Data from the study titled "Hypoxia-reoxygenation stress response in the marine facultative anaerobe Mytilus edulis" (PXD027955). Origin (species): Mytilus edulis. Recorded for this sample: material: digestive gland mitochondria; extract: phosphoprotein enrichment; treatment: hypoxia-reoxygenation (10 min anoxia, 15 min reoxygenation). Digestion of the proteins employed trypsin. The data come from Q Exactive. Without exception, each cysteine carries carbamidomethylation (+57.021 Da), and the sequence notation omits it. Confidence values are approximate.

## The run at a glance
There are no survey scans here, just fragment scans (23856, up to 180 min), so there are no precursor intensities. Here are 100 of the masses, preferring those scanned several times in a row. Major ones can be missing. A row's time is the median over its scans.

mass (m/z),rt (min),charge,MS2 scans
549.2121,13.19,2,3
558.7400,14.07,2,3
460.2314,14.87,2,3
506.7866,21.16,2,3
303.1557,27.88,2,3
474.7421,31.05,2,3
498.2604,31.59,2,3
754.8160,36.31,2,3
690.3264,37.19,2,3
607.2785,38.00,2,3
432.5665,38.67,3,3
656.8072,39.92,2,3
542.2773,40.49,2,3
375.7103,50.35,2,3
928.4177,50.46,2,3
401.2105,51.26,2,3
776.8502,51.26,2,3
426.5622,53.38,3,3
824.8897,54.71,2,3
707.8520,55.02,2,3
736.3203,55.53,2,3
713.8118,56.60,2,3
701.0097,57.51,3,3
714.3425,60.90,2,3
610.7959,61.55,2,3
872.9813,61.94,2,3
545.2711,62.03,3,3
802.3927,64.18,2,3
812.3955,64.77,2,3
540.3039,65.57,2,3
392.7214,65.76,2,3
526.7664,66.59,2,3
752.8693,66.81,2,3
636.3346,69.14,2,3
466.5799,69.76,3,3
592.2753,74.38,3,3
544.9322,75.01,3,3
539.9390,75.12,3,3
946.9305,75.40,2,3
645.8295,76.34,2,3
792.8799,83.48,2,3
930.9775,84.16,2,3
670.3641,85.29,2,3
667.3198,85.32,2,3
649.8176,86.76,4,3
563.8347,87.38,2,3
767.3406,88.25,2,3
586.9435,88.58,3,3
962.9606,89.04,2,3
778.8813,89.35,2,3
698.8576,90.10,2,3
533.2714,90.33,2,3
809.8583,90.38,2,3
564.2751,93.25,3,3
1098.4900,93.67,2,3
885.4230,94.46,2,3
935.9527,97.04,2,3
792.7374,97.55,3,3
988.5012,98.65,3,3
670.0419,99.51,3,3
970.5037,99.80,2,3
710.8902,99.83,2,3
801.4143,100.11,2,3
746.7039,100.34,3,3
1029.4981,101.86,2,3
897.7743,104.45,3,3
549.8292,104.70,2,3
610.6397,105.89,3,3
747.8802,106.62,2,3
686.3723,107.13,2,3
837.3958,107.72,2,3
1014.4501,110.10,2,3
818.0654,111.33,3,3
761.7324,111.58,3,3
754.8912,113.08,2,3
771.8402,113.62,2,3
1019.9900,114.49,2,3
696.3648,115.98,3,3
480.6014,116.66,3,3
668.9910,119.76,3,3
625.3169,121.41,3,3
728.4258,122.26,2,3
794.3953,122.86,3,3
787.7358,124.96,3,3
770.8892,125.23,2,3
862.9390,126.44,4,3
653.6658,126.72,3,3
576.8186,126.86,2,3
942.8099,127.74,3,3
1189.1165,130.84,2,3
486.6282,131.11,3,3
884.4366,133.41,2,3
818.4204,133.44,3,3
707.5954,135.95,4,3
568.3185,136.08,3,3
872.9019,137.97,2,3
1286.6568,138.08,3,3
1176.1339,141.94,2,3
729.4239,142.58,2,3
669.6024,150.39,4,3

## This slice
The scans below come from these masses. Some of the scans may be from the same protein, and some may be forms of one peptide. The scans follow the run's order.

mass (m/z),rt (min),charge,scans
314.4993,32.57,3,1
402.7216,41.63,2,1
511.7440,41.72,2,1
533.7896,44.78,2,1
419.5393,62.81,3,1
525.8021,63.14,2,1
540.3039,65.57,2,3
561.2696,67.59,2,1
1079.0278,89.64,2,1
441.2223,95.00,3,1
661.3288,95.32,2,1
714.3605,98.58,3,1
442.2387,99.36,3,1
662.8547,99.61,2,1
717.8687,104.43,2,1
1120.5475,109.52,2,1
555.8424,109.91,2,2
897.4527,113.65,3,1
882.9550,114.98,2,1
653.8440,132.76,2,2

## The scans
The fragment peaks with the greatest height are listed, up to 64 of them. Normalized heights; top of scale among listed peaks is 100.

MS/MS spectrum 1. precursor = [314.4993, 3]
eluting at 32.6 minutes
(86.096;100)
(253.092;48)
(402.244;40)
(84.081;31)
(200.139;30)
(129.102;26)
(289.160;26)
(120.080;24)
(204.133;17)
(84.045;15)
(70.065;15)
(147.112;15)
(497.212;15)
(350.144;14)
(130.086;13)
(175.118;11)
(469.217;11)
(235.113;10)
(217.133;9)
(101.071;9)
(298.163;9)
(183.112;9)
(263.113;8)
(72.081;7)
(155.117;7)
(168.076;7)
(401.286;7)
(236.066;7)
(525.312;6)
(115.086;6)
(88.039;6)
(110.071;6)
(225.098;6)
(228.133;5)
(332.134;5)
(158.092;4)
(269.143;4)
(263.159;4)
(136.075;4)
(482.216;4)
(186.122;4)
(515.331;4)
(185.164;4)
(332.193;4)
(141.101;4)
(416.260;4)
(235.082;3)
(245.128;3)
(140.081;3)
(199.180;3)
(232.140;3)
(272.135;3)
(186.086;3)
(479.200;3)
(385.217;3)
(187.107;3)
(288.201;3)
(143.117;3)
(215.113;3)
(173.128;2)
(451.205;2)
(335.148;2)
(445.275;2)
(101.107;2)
Peptide candidates:
  DHPFLQGK, probability 99%
Fragment matches:
147.11 → y1
204.13 → y2
332.19 → y3
445.28 → y4
253.09 → b2
350.14 → b3
497.21 → b4
129.10 → y1-H2O
130.09 → y1-NH3
186.12 → y2-H2O
187.11 → y2-NH3
235.08 → b2-H2O
332.13 → b3-H2O
479.20 → b4-H2O
88.04 → a1
225.10 → a2
469.22 → a4
158.09 → int. QG-CO
186.09 → int. QG
217.13 → int. PF-CO
245.13 → int. PF
70.07 → imm(P)
84.05 → imm(Q-NH3)
84.08 → imm(K-NH3)
86.10 → imm(L/I)
101.07 → imm(Q)
101.11 → imm(K)
110.07 → imm(H)
120.08 → imm(F)

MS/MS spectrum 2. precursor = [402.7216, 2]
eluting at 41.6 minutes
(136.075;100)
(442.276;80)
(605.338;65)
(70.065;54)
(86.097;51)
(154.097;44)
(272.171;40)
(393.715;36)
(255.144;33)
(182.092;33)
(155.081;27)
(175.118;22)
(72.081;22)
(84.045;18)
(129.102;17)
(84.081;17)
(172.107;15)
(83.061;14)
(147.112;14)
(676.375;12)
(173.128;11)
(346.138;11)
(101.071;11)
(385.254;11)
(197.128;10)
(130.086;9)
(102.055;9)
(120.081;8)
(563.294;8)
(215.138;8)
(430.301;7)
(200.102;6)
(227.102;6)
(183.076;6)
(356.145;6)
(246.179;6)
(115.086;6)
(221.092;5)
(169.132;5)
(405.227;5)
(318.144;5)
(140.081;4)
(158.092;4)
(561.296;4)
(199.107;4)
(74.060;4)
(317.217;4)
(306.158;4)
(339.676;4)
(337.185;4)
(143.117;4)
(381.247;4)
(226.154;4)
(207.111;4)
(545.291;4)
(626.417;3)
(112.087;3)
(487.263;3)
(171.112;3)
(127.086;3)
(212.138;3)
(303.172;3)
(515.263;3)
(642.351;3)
Peptide candidates:
  QAYGLPR, probability 99%
Fragment matches:
175.12 → y1
272.17 → y2
385.25 → y3
442.28 → y4
605.34 → y5
303.17 → y5^2
676.38 → y6
200.10 → b2
158.09 → y1-NH3
255.14 → y2-NH3
182.09 → b2-H2O
183.08 → b2-NH3
346.14 → b3-NH3
515.26 → b5-H2O
101.07 → a1
172.11 → a2
393.72 → precursor-H2O^2
143.12 → int. GL-CO
171.11 → int. GL
221.09 → int. YG
70.07 → imm(P)
84.05 → imm(Q-NH3)
86.10 → imm(L/I)
112.09 → imm(R-NH3)
136.08 → imm(Y)

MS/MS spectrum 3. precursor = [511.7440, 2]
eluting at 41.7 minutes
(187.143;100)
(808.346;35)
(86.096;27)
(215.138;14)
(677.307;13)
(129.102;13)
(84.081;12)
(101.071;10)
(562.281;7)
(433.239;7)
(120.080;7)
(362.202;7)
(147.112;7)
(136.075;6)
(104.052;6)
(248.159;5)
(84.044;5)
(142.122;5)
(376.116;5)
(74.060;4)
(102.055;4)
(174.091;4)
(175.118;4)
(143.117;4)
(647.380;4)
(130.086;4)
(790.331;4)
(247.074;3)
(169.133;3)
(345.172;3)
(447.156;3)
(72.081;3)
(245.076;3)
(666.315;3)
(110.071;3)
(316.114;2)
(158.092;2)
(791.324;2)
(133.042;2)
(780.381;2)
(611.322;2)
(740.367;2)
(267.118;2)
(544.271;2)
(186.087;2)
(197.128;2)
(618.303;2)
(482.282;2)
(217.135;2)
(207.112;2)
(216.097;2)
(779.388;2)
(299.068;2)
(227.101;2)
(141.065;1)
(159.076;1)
Peptide candidates:
  TIMDEANTK, probability 99%
Fragment matches:
147.11 → y1
248.16 → y2
362.20 → y3
433.24 → y4
562.28 → y5
677.31 → y6
808.35 → y7
215.14 → b2
129.10 → y1-H2O
130.09 → y1-NH3
345.17 → y3-NH3
544.27 → y5-H2O
790.33 → y7-H2O
791.32 → y7-NH3
197.13 → b2-H2O
74.06 → a1
187.14 → a2
158.09 → int. AN-CO
186.09 → int. AN
216.10 → int. NT
245.08 → int. DE
247.07 → int. MD
316.11 → int. DEA
376.12 → int. MDE
447.16 → int. MDEA
84.04 → imm(E-H2O)
84.08 → imm(K-NH3)
86.10 → imm(L/I)
102.06 → imm(E)
104.05 → imm(M)

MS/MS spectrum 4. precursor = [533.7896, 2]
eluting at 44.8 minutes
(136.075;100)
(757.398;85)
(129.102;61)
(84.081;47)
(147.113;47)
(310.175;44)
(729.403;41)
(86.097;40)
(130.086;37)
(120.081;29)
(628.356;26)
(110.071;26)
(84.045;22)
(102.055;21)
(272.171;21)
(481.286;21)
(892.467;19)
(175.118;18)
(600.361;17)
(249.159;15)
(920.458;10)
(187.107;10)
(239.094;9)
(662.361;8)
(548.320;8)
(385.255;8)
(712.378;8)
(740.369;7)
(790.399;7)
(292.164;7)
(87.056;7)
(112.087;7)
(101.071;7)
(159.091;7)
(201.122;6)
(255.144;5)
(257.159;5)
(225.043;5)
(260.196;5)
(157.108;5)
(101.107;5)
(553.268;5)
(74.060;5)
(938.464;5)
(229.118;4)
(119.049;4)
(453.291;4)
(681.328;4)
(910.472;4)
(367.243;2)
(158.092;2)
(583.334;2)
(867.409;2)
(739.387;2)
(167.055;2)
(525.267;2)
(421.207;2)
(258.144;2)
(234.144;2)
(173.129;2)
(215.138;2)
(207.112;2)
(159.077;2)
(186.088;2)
Peptide candidates:
  RPLNFEYK, probability 99%
Fragment matches:
147.11 → y1
310.18 → y2
910.47 → y7
367.24 → b3
481.29 → b4
628.36 → b5
757.40 → b6
920.46 → b7
129.10 → y1-H2O
130.09 → y1-NH3
292.16 → y2-H2O
421.21 → y3-H2O
739.39 → b6-H2O
740.37 → b6-NH3
453.29 → a4
600.36 → a5
729.40 → a6
892.47 → a7
84.05 → imm(E-H2O)
84.08 → imm(K-NH3)
86.10 → imm(L/I)
87.06 → imm(N)
101.11 → imm(K)
102.06 → imm(E)
112.09 → imm(R-NH3)
120.08 → imm(F)
136.08 → imm(Y)

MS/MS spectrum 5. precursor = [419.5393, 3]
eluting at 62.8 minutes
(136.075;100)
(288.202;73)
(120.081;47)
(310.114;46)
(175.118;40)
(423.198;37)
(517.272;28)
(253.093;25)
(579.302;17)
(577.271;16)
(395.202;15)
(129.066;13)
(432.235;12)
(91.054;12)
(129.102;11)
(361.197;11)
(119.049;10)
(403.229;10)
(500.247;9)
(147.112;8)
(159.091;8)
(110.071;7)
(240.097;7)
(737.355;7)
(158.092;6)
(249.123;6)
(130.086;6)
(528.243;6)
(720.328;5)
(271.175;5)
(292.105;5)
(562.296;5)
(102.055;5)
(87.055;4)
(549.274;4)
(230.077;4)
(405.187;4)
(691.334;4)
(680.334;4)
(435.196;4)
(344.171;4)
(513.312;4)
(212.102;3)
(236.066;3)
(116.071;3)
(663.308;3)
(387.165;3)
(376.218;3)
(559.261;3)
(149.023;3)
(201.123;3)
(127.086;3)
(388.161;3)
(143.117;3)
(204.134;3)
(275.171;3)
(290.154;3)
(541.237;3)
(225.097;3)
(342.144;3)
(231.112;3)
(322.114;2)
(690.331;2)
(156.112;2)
Peptide candidates:
  DHGLPGYNDIR, probability 99%
Fragment matches:
175.12 → y1
288.20 → y2
403.23 → y3
517.27 → y4
680.33 → y5
737.36 → y6
253.09 → b2
310.11 → b3
423.20 → b4
212.10 → b4^2
577.27 → b6
158.09 → y1-NH3
271.18 → y2-NH3
500.25 → y4-NH3
663.31 → y5-NH3
720.33 → y6-NH3
292.11 → b3-H2O
405.19 → b4-H2O
559.26 → b6-H2O
225.10 → a2
395.20 → a4
549.27 → a6
230.08 → int. ND
87.06 → imm(N)
110.07 → imm(H)
136.08 → imm(Y)

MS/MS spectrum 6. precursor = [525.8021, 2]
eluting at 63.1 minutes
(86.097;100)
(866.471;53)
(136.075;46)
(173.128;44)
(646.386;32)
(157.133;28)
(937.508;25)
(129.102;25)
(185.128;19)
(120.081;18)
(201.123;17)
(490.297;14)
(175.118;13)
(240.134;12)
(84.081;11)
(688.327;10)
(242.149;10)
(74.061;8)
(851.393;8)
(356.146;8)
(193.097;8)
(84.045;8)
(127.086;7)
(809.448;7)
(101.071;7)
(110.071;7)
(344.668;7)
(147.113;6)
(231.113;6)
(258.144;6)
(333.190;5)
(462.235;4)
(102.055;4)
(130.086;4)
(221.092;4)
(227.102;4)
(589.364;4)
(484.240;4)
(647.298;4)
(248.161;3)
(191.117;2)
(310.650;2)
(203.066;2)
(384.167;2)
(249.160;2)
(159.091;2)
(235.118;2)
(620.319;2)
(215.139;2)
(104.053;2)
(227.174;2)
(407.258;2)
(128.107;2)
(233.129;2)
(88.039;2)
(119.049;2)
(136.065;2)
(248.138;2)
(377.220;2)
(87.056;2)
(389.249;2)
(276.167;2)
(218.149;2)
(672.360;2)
Peptide candidates:
  IAGYGVTITR, probability 99%
Fragment matches:
175.12 → y1
276.17 → y2
389.25 → y3
490.30 → y4
589.36 → y5
646.39 → y6
809.45 → y7
866.47 → y8
937.51 → y9
185.13 → b2
242.15 → b3
462.24 → b5
157.13 → a2
173.13 → int. VT-CO
193.10 → int. GY-CO
201.12 → int. VT
215.14 → int. TI
221.09 → int. GY
240.13 → int. GVT-H2O
258.14 → int. GVT
74.06 → imm(T)
86.10 → imm(L/I)
136.08 → imm(Y)

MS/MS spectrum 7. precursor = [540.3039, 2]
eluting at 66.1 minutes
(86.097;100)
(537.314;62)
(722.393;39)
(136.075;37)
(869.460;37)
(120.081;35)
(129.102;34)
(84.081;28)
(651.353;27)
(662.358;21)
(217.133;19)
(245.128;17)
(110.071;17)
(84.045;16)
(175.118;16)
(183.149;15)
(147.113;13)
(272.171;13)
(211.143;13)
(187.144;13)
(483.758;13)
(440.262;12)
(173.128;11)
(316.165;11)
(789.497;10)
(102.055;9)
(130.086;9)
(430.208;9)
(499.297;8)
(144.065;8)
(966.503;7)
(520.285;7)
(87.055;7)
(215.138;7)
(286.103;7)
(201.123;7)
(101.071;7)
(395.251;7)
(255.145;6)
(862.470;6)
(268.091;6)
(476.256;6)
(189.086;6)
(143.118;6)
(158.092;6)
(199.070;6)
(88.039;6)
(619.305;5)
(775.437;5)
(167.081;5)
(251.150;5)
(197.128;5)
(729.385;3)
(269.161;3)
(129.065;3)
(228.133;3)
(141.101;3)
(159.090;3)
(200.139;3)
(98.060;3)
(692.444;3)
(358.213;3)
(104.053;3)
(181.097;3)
Peptide candidates:
  LPFANPPAPR, probability 99%
Fragment matches:
175.12 → y1
272.17 → y2
440.26 → y4
537.31 → y5
269.16 → y5^2
651.35 → y6
722.39 → y7
869.46 → y8
966.50 → y9
483.76 → y9^2
211.14 → b2
358.21 → b3
158.09 → y1-NH3
255.15 → y2-NH3
520.29 → y5-NH3
183.15 → a2
217.13 → int. PF-CO
245.13 → int. PF
316.17 → int. PFA
430.21 → int. PFAN
86.10 → imm(L/I)
87.06 → imm(N)
120.08 → imm(F)

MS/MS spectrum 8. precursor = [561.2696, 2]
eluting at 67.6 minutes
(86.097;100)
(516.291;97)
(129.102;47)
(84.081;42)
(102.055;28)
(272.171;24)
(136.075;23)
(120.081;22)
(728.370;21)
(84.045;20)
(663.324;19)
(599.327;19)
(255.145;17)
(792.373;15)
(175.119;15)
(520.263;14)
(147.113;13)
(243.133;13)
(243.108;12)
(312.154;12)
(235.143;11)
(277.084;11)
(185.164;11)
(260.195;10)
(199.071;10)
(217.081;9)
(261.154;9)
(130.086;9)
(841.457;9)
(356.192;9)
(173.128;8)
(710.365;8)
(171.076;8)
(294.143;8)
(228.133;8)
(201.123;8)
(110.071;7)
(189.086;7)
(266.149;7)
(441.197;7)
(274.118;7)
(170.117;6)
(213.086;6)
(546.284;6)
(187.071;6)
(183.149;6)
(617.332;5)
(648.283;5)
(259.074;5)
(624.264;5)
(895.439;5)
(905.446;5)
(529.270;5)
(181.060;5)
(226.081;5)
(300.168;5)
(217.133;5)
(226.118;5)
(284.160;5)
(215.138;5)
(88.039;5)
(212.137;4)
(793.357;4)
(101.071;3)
Peptide candidates:
  ESLEM(+15.99)PFPR, probability 99%
Fragment matches:
175.12 → y1
272.17 → y2
516.29 → y4
663.32 → y5
792.37 → y6
905.45 → y7
217.08 → b2
255.15 → y2-NH3
599.33 → y5-CH4SO
728.37 → y6-CH4SO
841.46 → y7-CH4SO
199.07 → b2-H2O
312.15 → b3-H2O
441.20 → b4-H2O
102.06 → a1
189.09 → a2
529.27 → precursor-CH4SO^2
173.13 → int. SL-CO
201.12 → int. SL
215.14 → int. LE-CO
243.13 → int. LE
259.07 → int. EM(+15.99)-H2O
277.08 → int. EM(+15.99)
84.05 → imm(E-H2O)
86.10 → imm(L/I)
120.08 → imm(F)

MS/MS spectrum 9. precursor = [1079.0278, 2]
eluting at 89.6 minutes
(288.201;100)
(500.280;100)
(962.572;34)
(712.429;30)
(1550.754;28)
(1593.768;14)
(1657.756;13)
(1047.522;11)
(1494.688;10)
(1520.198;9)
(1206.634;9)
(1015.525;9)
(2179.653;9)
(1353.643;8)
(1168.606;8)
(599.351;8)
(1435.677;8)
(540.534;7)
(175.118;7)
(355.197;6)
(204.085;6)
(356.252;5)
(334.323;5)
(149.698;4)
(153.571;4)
Peptide candidates:
  GM(+15.99)TSTLSEQEDHILVPDLR, probability 90%
Fragment matches:
175.12 → y1
288.20 → y2
500.28 → y4
599.35 → y5
712.43 → y6
962.57 → y8
1206.63 → y10
1550.75 → y13
1657.76 → b15
1494.69 → b14-CH4SO
1593.77 → b15-CH4SO

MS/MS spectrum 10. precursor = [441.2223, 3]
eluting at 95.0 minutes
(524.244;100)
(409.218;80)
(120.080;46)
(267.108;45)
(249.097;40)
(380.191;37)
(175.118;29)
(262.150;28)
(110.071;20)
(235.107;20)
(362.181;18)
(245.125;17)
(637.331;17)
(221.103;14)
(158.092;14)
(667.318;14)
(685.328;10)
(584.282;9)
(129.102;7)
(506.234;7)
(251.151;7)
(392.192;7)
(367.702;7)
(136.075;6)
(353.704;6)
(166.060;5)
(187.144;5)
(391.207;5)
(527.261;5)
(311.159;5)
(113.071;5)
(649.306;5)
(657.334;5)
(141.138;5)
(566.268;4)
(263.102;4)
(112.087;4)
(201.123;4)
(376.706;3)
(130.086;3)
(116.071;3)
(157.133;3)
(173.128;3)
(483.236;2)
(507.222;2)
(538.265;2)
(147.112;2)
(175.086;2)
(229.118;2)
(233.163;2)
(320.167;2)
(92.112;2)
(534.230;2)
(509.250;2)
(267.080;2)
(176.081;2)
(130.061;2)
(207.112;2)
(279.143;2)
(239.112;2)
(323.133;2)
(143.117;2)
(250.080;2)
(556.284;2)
Peptide candidates:
  EHLFGTLDFSR, probability 99%
Fragment matches:
175.12 → y1
262.15 → y2
409.22 → y3
524.24 → y4
637.33 → y5
267.11 → b2
380.19 → b3
527.26 → b4
584.28 → b5
685.33 → b6
158.09 → y1-NH3
245.13 → y2-NH3
391.21 → y3-H2O
392.19 → y3-NH3
506.23 → y4-H2O
507.22 → y4-NH3
249.10 → b2-H2O
362.18 → b3-H2O
509.25 → b4-H2O
566.27 → b5-H2O
667.32 → b6-H2O
239.11 → a2
556.28 → a5
657.33 → a6
201.12 → int. LD-CO
207.11 → int. FS-CO
229.12 → int. LD
235.11 → int. FS
251.15 → int. HL
263.10 → int. DF
110.07 → imm(H)
112.09 → imm(R-NH3)
120.08 → imm(F)

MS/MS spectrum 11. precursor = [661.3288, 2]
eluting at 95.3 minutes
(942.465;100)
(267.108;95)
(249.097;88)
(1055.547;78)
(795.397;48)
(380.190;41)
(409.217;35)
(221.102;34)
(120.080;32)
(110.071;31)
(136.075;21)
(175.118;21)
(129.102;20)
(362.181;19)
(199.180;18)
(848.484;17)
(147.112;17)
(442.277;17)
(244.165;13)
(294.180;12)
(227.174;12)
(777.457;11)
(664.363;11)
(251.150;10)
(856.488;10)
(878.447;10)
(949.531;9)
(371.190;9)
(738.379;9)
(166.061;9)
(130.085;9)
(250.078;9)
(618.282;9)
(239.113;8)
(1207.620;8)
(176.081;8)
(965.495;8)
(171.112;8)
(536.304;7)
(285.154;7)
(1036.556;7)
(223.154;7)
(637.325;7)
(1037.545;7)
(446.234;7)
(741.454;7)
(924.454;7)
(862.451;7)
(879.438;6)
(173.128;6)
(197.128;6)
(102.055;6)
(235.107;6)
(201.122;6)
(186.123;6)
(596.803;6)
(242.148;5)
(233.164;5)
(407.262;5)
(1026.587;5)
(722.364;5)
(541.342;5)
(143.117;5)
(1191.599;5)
Same neutral mass as scan 10, at another charge and at about the same time. Recurring here: scan 10's b2, b3, y1, y3 and y5.
Peptide candidates:
  EHLFGTLDFSR, probability 99%
Fragment matches:
175.12 → y1
409.22 → y3
637.33 → y5
738.38 → y6
795.40 → y7
942.47 → y8
1055.55 → y9
596.80 → y10^2
267.11 → b2
380.19 → b3
924.45 → y8-H2O
1037.55 → y9-H2O
249.10 → b2-H2O
362.18 → b3-H2O
102.06 → a1
239.11 → a2
223.15 → int. HL-CO
235.11 → int. FS
251.15 → int. HL
110.07 → imm(H)
120.08 → imm(F)

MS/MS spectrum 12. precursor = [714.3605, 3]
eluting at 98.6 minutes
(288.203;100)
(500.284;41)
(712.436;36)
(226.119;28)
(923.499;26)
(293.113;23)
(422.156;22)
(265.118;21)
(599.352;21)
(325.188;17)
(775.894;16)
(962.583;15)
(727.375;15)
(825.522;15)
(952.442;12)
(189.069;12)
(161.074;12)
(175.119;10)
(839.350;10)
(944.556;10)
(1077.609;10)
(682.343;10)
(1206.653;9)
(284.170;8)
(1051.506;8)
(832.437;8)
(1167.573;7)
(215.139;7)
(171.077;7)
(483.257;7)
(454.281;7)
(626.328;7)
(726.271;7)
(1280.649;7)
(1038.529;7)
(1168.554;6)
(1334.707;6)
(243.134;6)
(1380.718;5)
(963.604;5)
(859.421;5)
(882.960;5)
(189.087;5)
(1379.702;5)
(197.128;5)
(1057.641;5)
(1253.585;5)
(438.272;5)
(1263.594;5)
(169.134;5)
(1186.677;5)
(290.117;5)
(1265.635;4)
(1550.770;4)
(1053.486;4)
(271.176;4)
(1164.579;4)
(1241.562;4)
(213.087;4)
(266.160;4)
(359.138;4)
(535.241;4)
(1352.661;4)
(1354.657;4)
Compared with scan 9, this peptide measures about 15.98 Da lighter. Shared peaks include that scan's y1, y2, y4, y5, y6, y8, y10 and y13.
Peptide candidates:
  GMTSTLSEQEDHILVPDLR, probability 90%
Fragment matches:
175.12 → y1
288.20 → y2
500.28 → y4
599.35 → y5
712.44 → y6
825.52 → y7
962.58 → y8
1077.61 → y9
1206.65 → y10
1334.71 → y11
1550.77 → y13
775.89 → y13^2
832.44 → y14^2
882.96 → y15^2
189.07 → b2
290.12 → b3
271.18 → y2-NH3
483.26 → y4-NH3
359.14 → b4-H2O
161.07 → a2
169.13 → int. VP-CO
171.08 → int. TS-H2O
189.09 → int. TS
197.13 → int. VP
213.09 → int. PD
215.14 → int. TL
Probable co-eluting peptide: YEEIPQVLEDPVTGDGIHK (3+, m/z 713.70): y2 284.17, b2 293.11, b3 422.16, y4 454.28, b4 535.24, y6 626.33, y7 727.38, b7 859.42, y9 923.50, y10 1038.53, y11 1167.57, y12 1280.65

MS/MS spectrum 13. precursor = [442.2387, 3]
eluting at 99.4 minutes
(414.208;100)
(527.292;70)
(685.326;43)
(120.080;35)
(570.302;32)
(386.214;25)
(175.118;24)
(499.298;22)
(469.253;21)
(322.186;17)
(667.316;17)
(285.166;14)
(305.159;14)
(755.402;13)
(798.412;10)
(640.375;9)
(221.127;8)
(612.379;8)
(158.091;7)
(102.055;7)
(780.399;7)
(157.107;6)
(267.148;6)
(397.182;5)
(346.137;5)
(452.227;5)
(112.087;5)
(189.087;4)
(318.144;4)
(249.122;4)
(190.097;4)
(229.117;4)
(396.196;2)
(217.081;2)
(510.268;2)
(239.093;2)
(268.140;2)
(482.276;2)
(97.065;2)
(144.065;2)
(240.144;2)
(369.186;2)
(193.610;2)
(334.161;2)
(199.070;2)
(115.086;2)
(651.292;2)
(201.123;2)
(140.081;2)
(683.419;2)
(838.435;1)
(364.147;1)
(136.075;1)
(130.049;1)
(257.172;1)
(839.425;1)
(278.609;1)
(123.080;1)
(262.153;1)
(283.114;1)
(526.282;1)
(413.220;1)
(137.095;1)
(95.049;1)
Peptide candidates:
  RQELLDTFFR, probability 99%
Fragment matches:
175.12 → y1
322.19 → y2
469.25 → y3
570.30 → y4
685.33 → y5
798.41 → y6
285.17 → b2
414.21 → b3
527.29 → b4
640.38 → b5
755.40 → b6
157.11 → y1-H2O
158.09 → y1-NH3
305.16 → y2-NH3
452.23 → y3-NH3
667.32 → y5-H2O
334.16 → y5-H2O^2
780.40 → y6-H2O
268.14 → b2-NH3
396.20 → b3-H2O
397.18 → b3-NH3
510.27 → b4-NH3
838.44 → b7-H2O
839.43 → b7-NH3
257.17 → a2
386.21 → a3
499.30 → a4
612.38 → a5
189.09 → int. DT-CO
199.07 → int. DT-H2O
201.12 → int. LD-CO
217.08 → int. DT
221.13 → int. TF-CO
229.12 → int. LD
249.12 → int. TF
346.14 → int. DTF-H2O
364.15 → int. DTF
102.06 → imm(E)
112.09 → imm(R-NH3)
120.08 → imm(F)

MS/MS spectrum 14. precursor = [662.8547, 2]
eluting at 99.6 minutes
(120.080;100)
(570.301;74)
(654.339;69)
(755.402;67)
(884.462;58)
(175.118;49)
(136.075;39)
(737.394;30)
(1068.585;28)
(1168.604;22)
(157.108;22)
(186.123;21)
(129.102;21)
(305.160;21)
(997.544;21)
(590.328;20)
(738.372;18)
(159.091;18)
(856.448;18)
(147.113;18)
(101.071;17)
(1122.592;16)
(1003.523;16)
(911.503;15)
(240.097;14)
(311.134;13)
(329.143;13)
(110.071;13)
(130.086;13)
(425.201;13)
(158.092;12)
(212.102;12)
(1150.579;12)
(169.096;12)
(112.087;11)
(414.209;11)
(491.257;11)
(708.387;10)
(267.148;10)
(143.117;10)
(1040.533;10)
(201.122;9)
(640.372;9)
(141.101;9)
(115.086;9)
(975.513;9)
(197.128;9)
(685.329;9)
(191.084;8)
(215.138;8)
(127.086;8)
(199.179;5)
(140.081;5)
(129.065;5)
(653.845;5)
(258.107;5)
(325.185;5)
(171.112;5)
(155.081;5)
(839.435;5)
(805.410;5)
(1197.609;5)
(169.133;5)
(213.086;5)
Same neutral mass as scan 13, in a different charge state and at about the same time. The peaks in common include scan 13's b3, b5, b6, y1, y4 and y5.
Peptide candidates:
  RQELLDTFFR, probability 99%
Fragment matches:
175.12 → y1
570.30 → y4
685.33 → y5
911.50 → y7
1040.53 → y8
1168.60 → y9
414.21 → b3
640.37 → b5
755.40 → b6
856.45 → b7
1003.52 → b8
1150.58 → b9
157.11 → y1-H2O
158.09 → y1-NH3
305.16 → y2-NH3
737.39 → b6-H2O
738.37 → b6-NH3
839.44 → b7-NH3
1122.59 → a9
653.85 → precursor-H2O^2
654.34 → precursor-NH3^2
240.10 → int. QE-H2O
258.11 → int. QE
101.07 → imm(Q)
112.09 → imm(R-NH3)
120.08 → imm(F)

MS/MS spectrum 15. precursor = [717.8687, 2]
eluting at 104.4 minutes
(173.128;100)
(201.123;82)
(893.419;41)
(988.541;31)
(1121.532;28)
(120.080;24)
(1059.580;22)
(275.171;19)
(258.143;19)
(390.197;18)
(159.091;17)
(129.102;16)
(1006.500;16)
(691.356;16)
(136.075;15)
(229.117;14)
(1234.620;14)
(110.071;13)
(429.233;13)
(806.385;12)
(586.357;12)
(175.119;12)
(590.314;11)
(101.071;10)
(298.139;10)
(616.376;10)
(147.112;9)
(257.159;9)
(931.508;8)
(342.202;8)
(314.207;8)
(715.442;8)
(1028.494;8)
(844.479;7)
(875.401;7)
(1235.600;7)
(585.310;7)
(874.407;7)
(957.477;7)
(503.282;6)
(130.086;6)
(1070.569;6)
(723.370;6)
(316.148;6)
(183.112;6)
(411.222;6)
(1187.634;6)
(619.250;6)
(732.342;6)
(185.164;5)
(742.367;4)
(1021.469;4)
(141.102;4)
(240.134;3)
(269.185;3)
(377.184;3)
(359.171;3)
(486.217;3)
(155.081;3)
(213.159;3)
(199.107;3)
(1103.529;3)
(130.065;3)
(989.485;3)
Peptide candidates:
  SLLDLSDTSIDQK, probability 99%
Fragment matches:
147.11 → y1
275.17 → y2
390.20 → y3
503.28 → y4
590.31 → y5
691.36 → y6
806.39 → y7
893.42 → y8
1006.50 → y9
1121.53 → y10
1234.62 → y11
201.12 → b2
314.21 → b3
429.23 → b4
129.10 → y1-H2O
130.09 → y1-NH3
257.16 → y2-H2O
258.14 → y2-NH3
875.40 → y8-H2O
989.49 → y9-NH3
1103.53 → y10-H2O
183.11 → b2-H2O
411.22 → b4-H2O
173.13 → a2
229.12 → int. LD
298.14 → int. DLS-H2O
316.15 → int. DLS
342.20 → int. LLD
101.07 → imm(Q)

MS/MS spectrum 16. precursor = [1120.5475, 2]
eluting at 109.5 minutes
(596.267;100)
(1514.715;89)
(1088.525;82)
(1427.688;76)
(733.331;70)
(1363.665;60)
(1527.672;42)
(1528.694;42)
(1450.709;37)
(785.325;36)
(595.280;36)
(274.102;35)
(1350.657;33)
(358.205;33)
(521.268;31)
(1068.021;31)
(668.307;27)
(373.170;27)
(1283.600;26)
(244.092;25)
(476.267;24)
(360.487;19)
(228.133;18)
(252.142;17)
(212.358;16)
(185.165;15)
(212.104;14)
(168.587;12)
Peptide candidates:
  QQLNEISPYIDGTLM(+15.99)YGPGK, probability 90%
Fragment matches:
358.21 → y4
521.27 → y5
668.31 → y6
1427.69 → y13
1514.72 → y14
1450.71 → y14-CH4SO
595.28 → b5-H2O
596.27 → b5-NH3
212.10 → int. GPG
274.10 → int. DGT

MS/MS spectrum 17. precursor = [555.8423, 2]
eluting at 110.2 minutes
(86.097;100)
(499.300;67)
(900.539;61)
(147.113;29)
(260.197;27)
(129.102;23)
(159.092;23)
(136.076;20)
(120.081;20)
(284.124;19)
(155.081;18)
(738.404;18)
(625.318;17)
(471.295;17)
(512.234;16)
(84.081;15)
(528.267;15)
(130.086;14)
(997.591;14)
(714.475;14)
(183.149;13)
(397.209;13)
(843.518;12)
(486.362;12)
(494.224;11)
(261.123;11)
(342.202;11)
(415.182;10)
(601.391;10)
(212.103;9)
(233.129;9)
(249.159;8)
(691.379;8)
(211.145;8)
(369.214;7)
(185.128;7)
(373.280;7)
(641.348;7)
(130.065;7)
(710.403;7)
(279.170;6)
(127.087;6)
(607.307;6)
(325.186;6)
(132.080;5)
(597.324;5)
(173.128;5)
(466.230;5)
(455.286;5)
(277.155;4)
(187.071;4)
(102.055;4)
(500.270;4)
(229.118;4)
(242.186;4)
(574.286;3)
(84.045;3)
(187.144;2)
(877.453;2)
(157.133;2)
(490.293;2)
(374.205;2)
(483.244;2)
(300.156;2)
Peptide candidates:
  LPGEIDLILK, probability 99%
Fragment matches:
147.11 → y1
260.20 → y2
373.28 → y3
486.36 → y4
601.39 → y5
714.48 → y6
843.52 → y7
900.54 → y8
997.59 → y9
499.30 → y9^2
211.15 → b2
397.21 → b4
625.32 → b6
738.40 → b7
129.10 → y1-H2O
130.09 → y1-NH3
242.19 → y2-H2O
490.29 → y9-H2O^2
607.31 → b6-H2O
183.15 → a2
369.21 → a4
597.32 → a6
710.40 → a7
127.09 → int. PG-CO
155.08 → int. PG
187.07 → int. GE
229.12 → int. ID
284.12 → int. PGE
300.16 → int. GEI
342.20 → int. IDL
415.18 → int. GEID
455.29 → int. IDLI
512.23 → int. PGEID
84.05 → imm(E-H2O)
84.08 → imm(K-NH3)
86.10 → imm(L/I)
102.06 → imm(E)

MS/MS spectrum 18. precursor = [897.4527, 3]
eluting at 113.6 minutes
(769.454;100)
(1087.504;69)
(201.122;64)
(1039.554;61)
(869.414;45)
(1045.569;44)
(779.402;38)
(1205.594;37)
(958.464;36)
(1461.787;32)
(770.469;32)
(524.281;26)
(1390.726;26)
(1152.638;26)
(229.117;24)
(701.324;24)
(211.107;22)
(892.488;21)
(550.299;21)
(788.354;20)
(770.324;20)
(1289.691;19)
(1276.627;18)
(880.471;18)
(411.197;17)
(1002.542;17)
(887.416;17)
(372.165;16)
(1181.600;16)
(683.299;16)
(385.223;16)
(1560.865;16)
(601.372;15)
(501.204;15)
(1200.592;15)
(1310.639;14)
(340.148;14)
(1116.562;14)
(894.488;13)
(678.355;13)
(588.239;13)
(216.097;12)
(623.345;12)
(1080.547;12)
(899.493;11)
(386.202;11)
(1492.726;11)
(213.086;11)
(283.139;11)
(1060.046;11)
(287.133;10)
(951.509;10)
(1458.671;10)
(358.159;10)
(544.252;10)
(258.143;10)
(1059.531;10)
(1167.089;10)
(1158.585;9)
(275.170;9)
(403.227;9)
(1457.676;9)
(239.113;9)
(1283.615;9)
Peptide candidates:
  EVETNDTNNLVATHIFITQFQQK, probability 99%
Fragment matches:
275.17 → y2
403.23 → y3
550.30 → y4
678.36 → y5
779.40 → y6
892.49 → y7
1039.55 → y8
1152.64 → y9
1289.69 → y10
1390.73 → y11
1461.79 → y12
1560.87 → y13
894.49 → y15^2
951.51 → y16^2
1116.56 → y19^2
1167.09 → y20^2
229.12 → b2
358.16 → b3
258.14 → y2-NH3
386.20 → y3-NH3
1158.59 → y20-NH3^2
211.11 → b2-H2O
340.15 → b3-H2O
201.12 → a2

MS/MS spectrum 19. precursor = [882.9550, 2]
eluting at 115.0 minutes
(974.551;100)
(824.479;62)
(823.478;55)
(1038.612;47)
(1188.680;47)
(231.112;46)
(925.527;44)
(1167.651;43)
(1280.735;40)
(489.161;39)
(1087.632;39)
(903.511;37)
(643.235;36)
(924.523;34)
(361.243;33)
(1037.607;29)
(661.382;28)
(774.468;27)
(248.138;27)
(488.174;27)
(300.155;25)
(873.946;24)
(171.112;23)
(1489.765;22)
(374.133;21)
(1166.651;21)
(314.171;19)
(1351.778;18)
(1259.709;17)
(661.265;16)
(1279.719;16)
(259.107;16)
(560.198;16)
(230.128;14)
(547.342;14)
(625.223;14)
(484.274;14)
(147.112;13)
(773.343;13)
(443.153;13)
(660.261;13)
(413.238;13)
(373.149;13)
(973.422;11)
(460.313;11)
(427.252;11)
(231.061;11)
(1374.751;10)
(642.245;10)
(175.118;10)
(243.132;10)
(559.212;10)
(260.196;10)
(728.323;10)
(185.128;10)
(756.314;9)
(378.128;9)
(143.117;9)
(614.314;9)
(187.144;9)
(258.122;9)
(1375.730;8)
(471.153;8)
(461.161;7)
Peptide candidates:
  QFDDATIAEINSVTLK, probability 99%
Fragment matches:
147.11 → y1
260.20 → y2
361.24 → y3
460.31 → y4
547.34 → y5
661.38 → y6
774.47 → y7
903.51 → y8
974.55 → y9
1087.63 → y10
1188.68 → y11
1259.71 → y12
1374.75 → y13
1489.77 → y14
258.12 → b2-H2O
259.11 → b2-NH3
373.15 → b3-H2O
374.13 → b3-NH3
488.17 → b4-H2O
489.16 → b4-NH3
559.21 → b5-H2O
560.20 → b5-NH3
660.26 → b6-H2O
773.34 → b7-H2O
973.42 → b9-H2O
248.14 → a2
873.95 → precursor-H2O^2
185.13 → int. IA
231.06 → int. DD
243.13 → int. EI
314.17 → int. IAE
378.13 → int. FDD
427.25 → int. IAEI

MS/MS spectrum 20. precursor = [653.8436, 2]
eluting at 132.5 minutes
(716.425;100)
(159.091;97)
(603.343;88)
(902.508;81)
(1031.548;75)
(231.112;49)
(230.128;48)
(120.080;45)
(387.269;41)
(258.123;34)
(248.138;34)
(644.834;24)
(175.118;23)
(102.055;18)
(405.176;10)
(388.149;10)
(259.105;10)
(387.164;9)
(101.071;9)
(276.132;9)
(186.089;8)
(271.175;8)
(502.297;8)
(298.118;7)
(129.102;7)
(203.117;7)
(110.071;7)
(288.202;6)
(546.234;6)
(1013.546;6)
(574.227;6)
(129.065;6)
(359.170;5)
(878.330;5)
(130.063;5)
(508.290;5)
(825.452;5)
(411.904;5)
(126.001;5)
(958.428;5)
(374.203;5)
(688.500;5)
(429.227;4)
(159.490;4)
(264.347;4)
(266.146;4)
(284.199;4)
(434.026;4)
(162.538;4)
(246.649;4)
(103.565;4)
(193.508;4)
Peptide candidates:
  QFEWLTDVIR, probability 99%
Fragment matches:
175.12 → y1
288.20 → y2
387.27 → y3
502.30 → y4
603.34 → y5
716.43 → y6
902.51 → y7
1031.55 → y8
276.13 → b2
405.18 → b3
271.18 → y2-NH3
1013.55 → y8-H2O
258.12 → b2-H2O
259.11 → b2-NH3
387.16 → b3-H2O
388.15 → b3-NH3
574.23 → b4-NH3
101.07 → a1
248.14 → a2
644.83 → precursor-H2O^2
102.06 → imm(E)
120.08 → imm(F)
159.09 → imm(W)

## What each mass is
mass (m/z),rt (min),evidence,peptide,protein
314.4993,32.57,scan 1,DHPFLQGK,NAD(P)H oxidase (H2O2-forming) (A0A8S3QDP3)
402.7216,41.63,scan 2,QAYGLPR,NAD(P)H oxidase (H2O2-forming) (A0A8S3QDP3)
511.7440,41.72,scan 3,TIMDEANTK,NAD(P)H oxidase (H2O2-forming) (A0A8S3QDP3)
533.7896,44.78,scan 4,RPLNFEYK,NAD(P)H oxidase (H2O2-forming) (A0A8S3QDP3)
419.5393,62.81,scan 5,DHGLPGYNDIR,NAD(P)H oxidase (H2O2-forming) (A0A8S3QDP3)
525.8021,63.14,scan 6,IAGYGVTITR,NAD(P)H oxidase (H2O2-forming) (A0A8S3QDP3)
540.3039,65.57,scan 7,LPFANPPAPR,NAD(P)H oxidase (H2O2-forming) (A0A8S3QDP3)
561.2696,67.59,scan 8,ESLEM(+15.99)PFPR,NAD(P)H oxidase (H2O2-forming) (A0A8S3QDP3)
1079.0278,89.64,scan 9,GM(+15.99)TSTLSEQEDHILVPDLR,NAD(P)H oxidase (H2O2-forming) (A0A8S3QDP3)
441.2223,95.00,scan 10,EHLFGTLDFSR,NAD(P)H oxidase (H2O2-forming) (A0A8S3QDP3)
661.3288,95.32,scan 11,EHLFGTLDFSR,NAD(P)H oxidase (H2O2-forming) (A0A8S3QDP3)
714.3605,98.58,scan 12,GMTSTLSEQEDHILVPDLR,NAD(P)H oxidase (H2O2-forming) (A0A8S3QDP3)
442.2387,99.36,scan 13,RQELLDTFFR,NAD(P)H oxidase (H2O2-forming) (A0A8S3QDP3)
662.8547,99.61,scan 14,RQELLDTFFR,NAD(P)H oxidase (H2O2-forming) (A0A8S3QDP3)
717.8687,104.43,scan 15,SLLDLSDTSIDQK,NAD(P)H oxidase (H2O2-forming) (A0A8S3QDP3)
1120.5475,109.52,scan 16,QQLNEISPYIDGTLM(+15.99)YGPGK,NAD(P)H oxidase (H2O2-forming) (A0A8S3QDP3)
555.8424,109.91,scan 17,LPGEIDLILK,NAD(P)H oxidase (H2O2-forming) (A0A8S3QDP3)
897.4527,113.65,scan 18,EVETNDTNNLVATHIFITQFQQK,NAD(P)H oxidase (H2O2-forming) (A0A8S3QDP3)
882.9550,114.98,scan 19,QFDDATIAEINSVTLK,NAD(P)H oxidase (H2O2-forming) (A0A8S3QDP3)
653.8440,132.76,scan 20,QFEWLTDVIR,NAD(P)H oxidase (H2O2-forming) (A0A8S3QDP3)

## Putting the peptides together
- Scans 1, 2, 3, 4, 5, 6, 7, 8, 9, 10, 11, 12, 13, 14, 15, 16, 17, 18, 19 and 20: 17 peptides of NAD(P)H oxidase (H2O2-forming) (MEDL_7909, A0A8S3QDP3). These scans cover residues 127-143, 159-178, 213-222, 416-445, 458-475, 562-577, 759-768, 802-810, 813-822, 935-947, 1099-1108, 1313-1320 and 1447-1479 of its 1571 residues.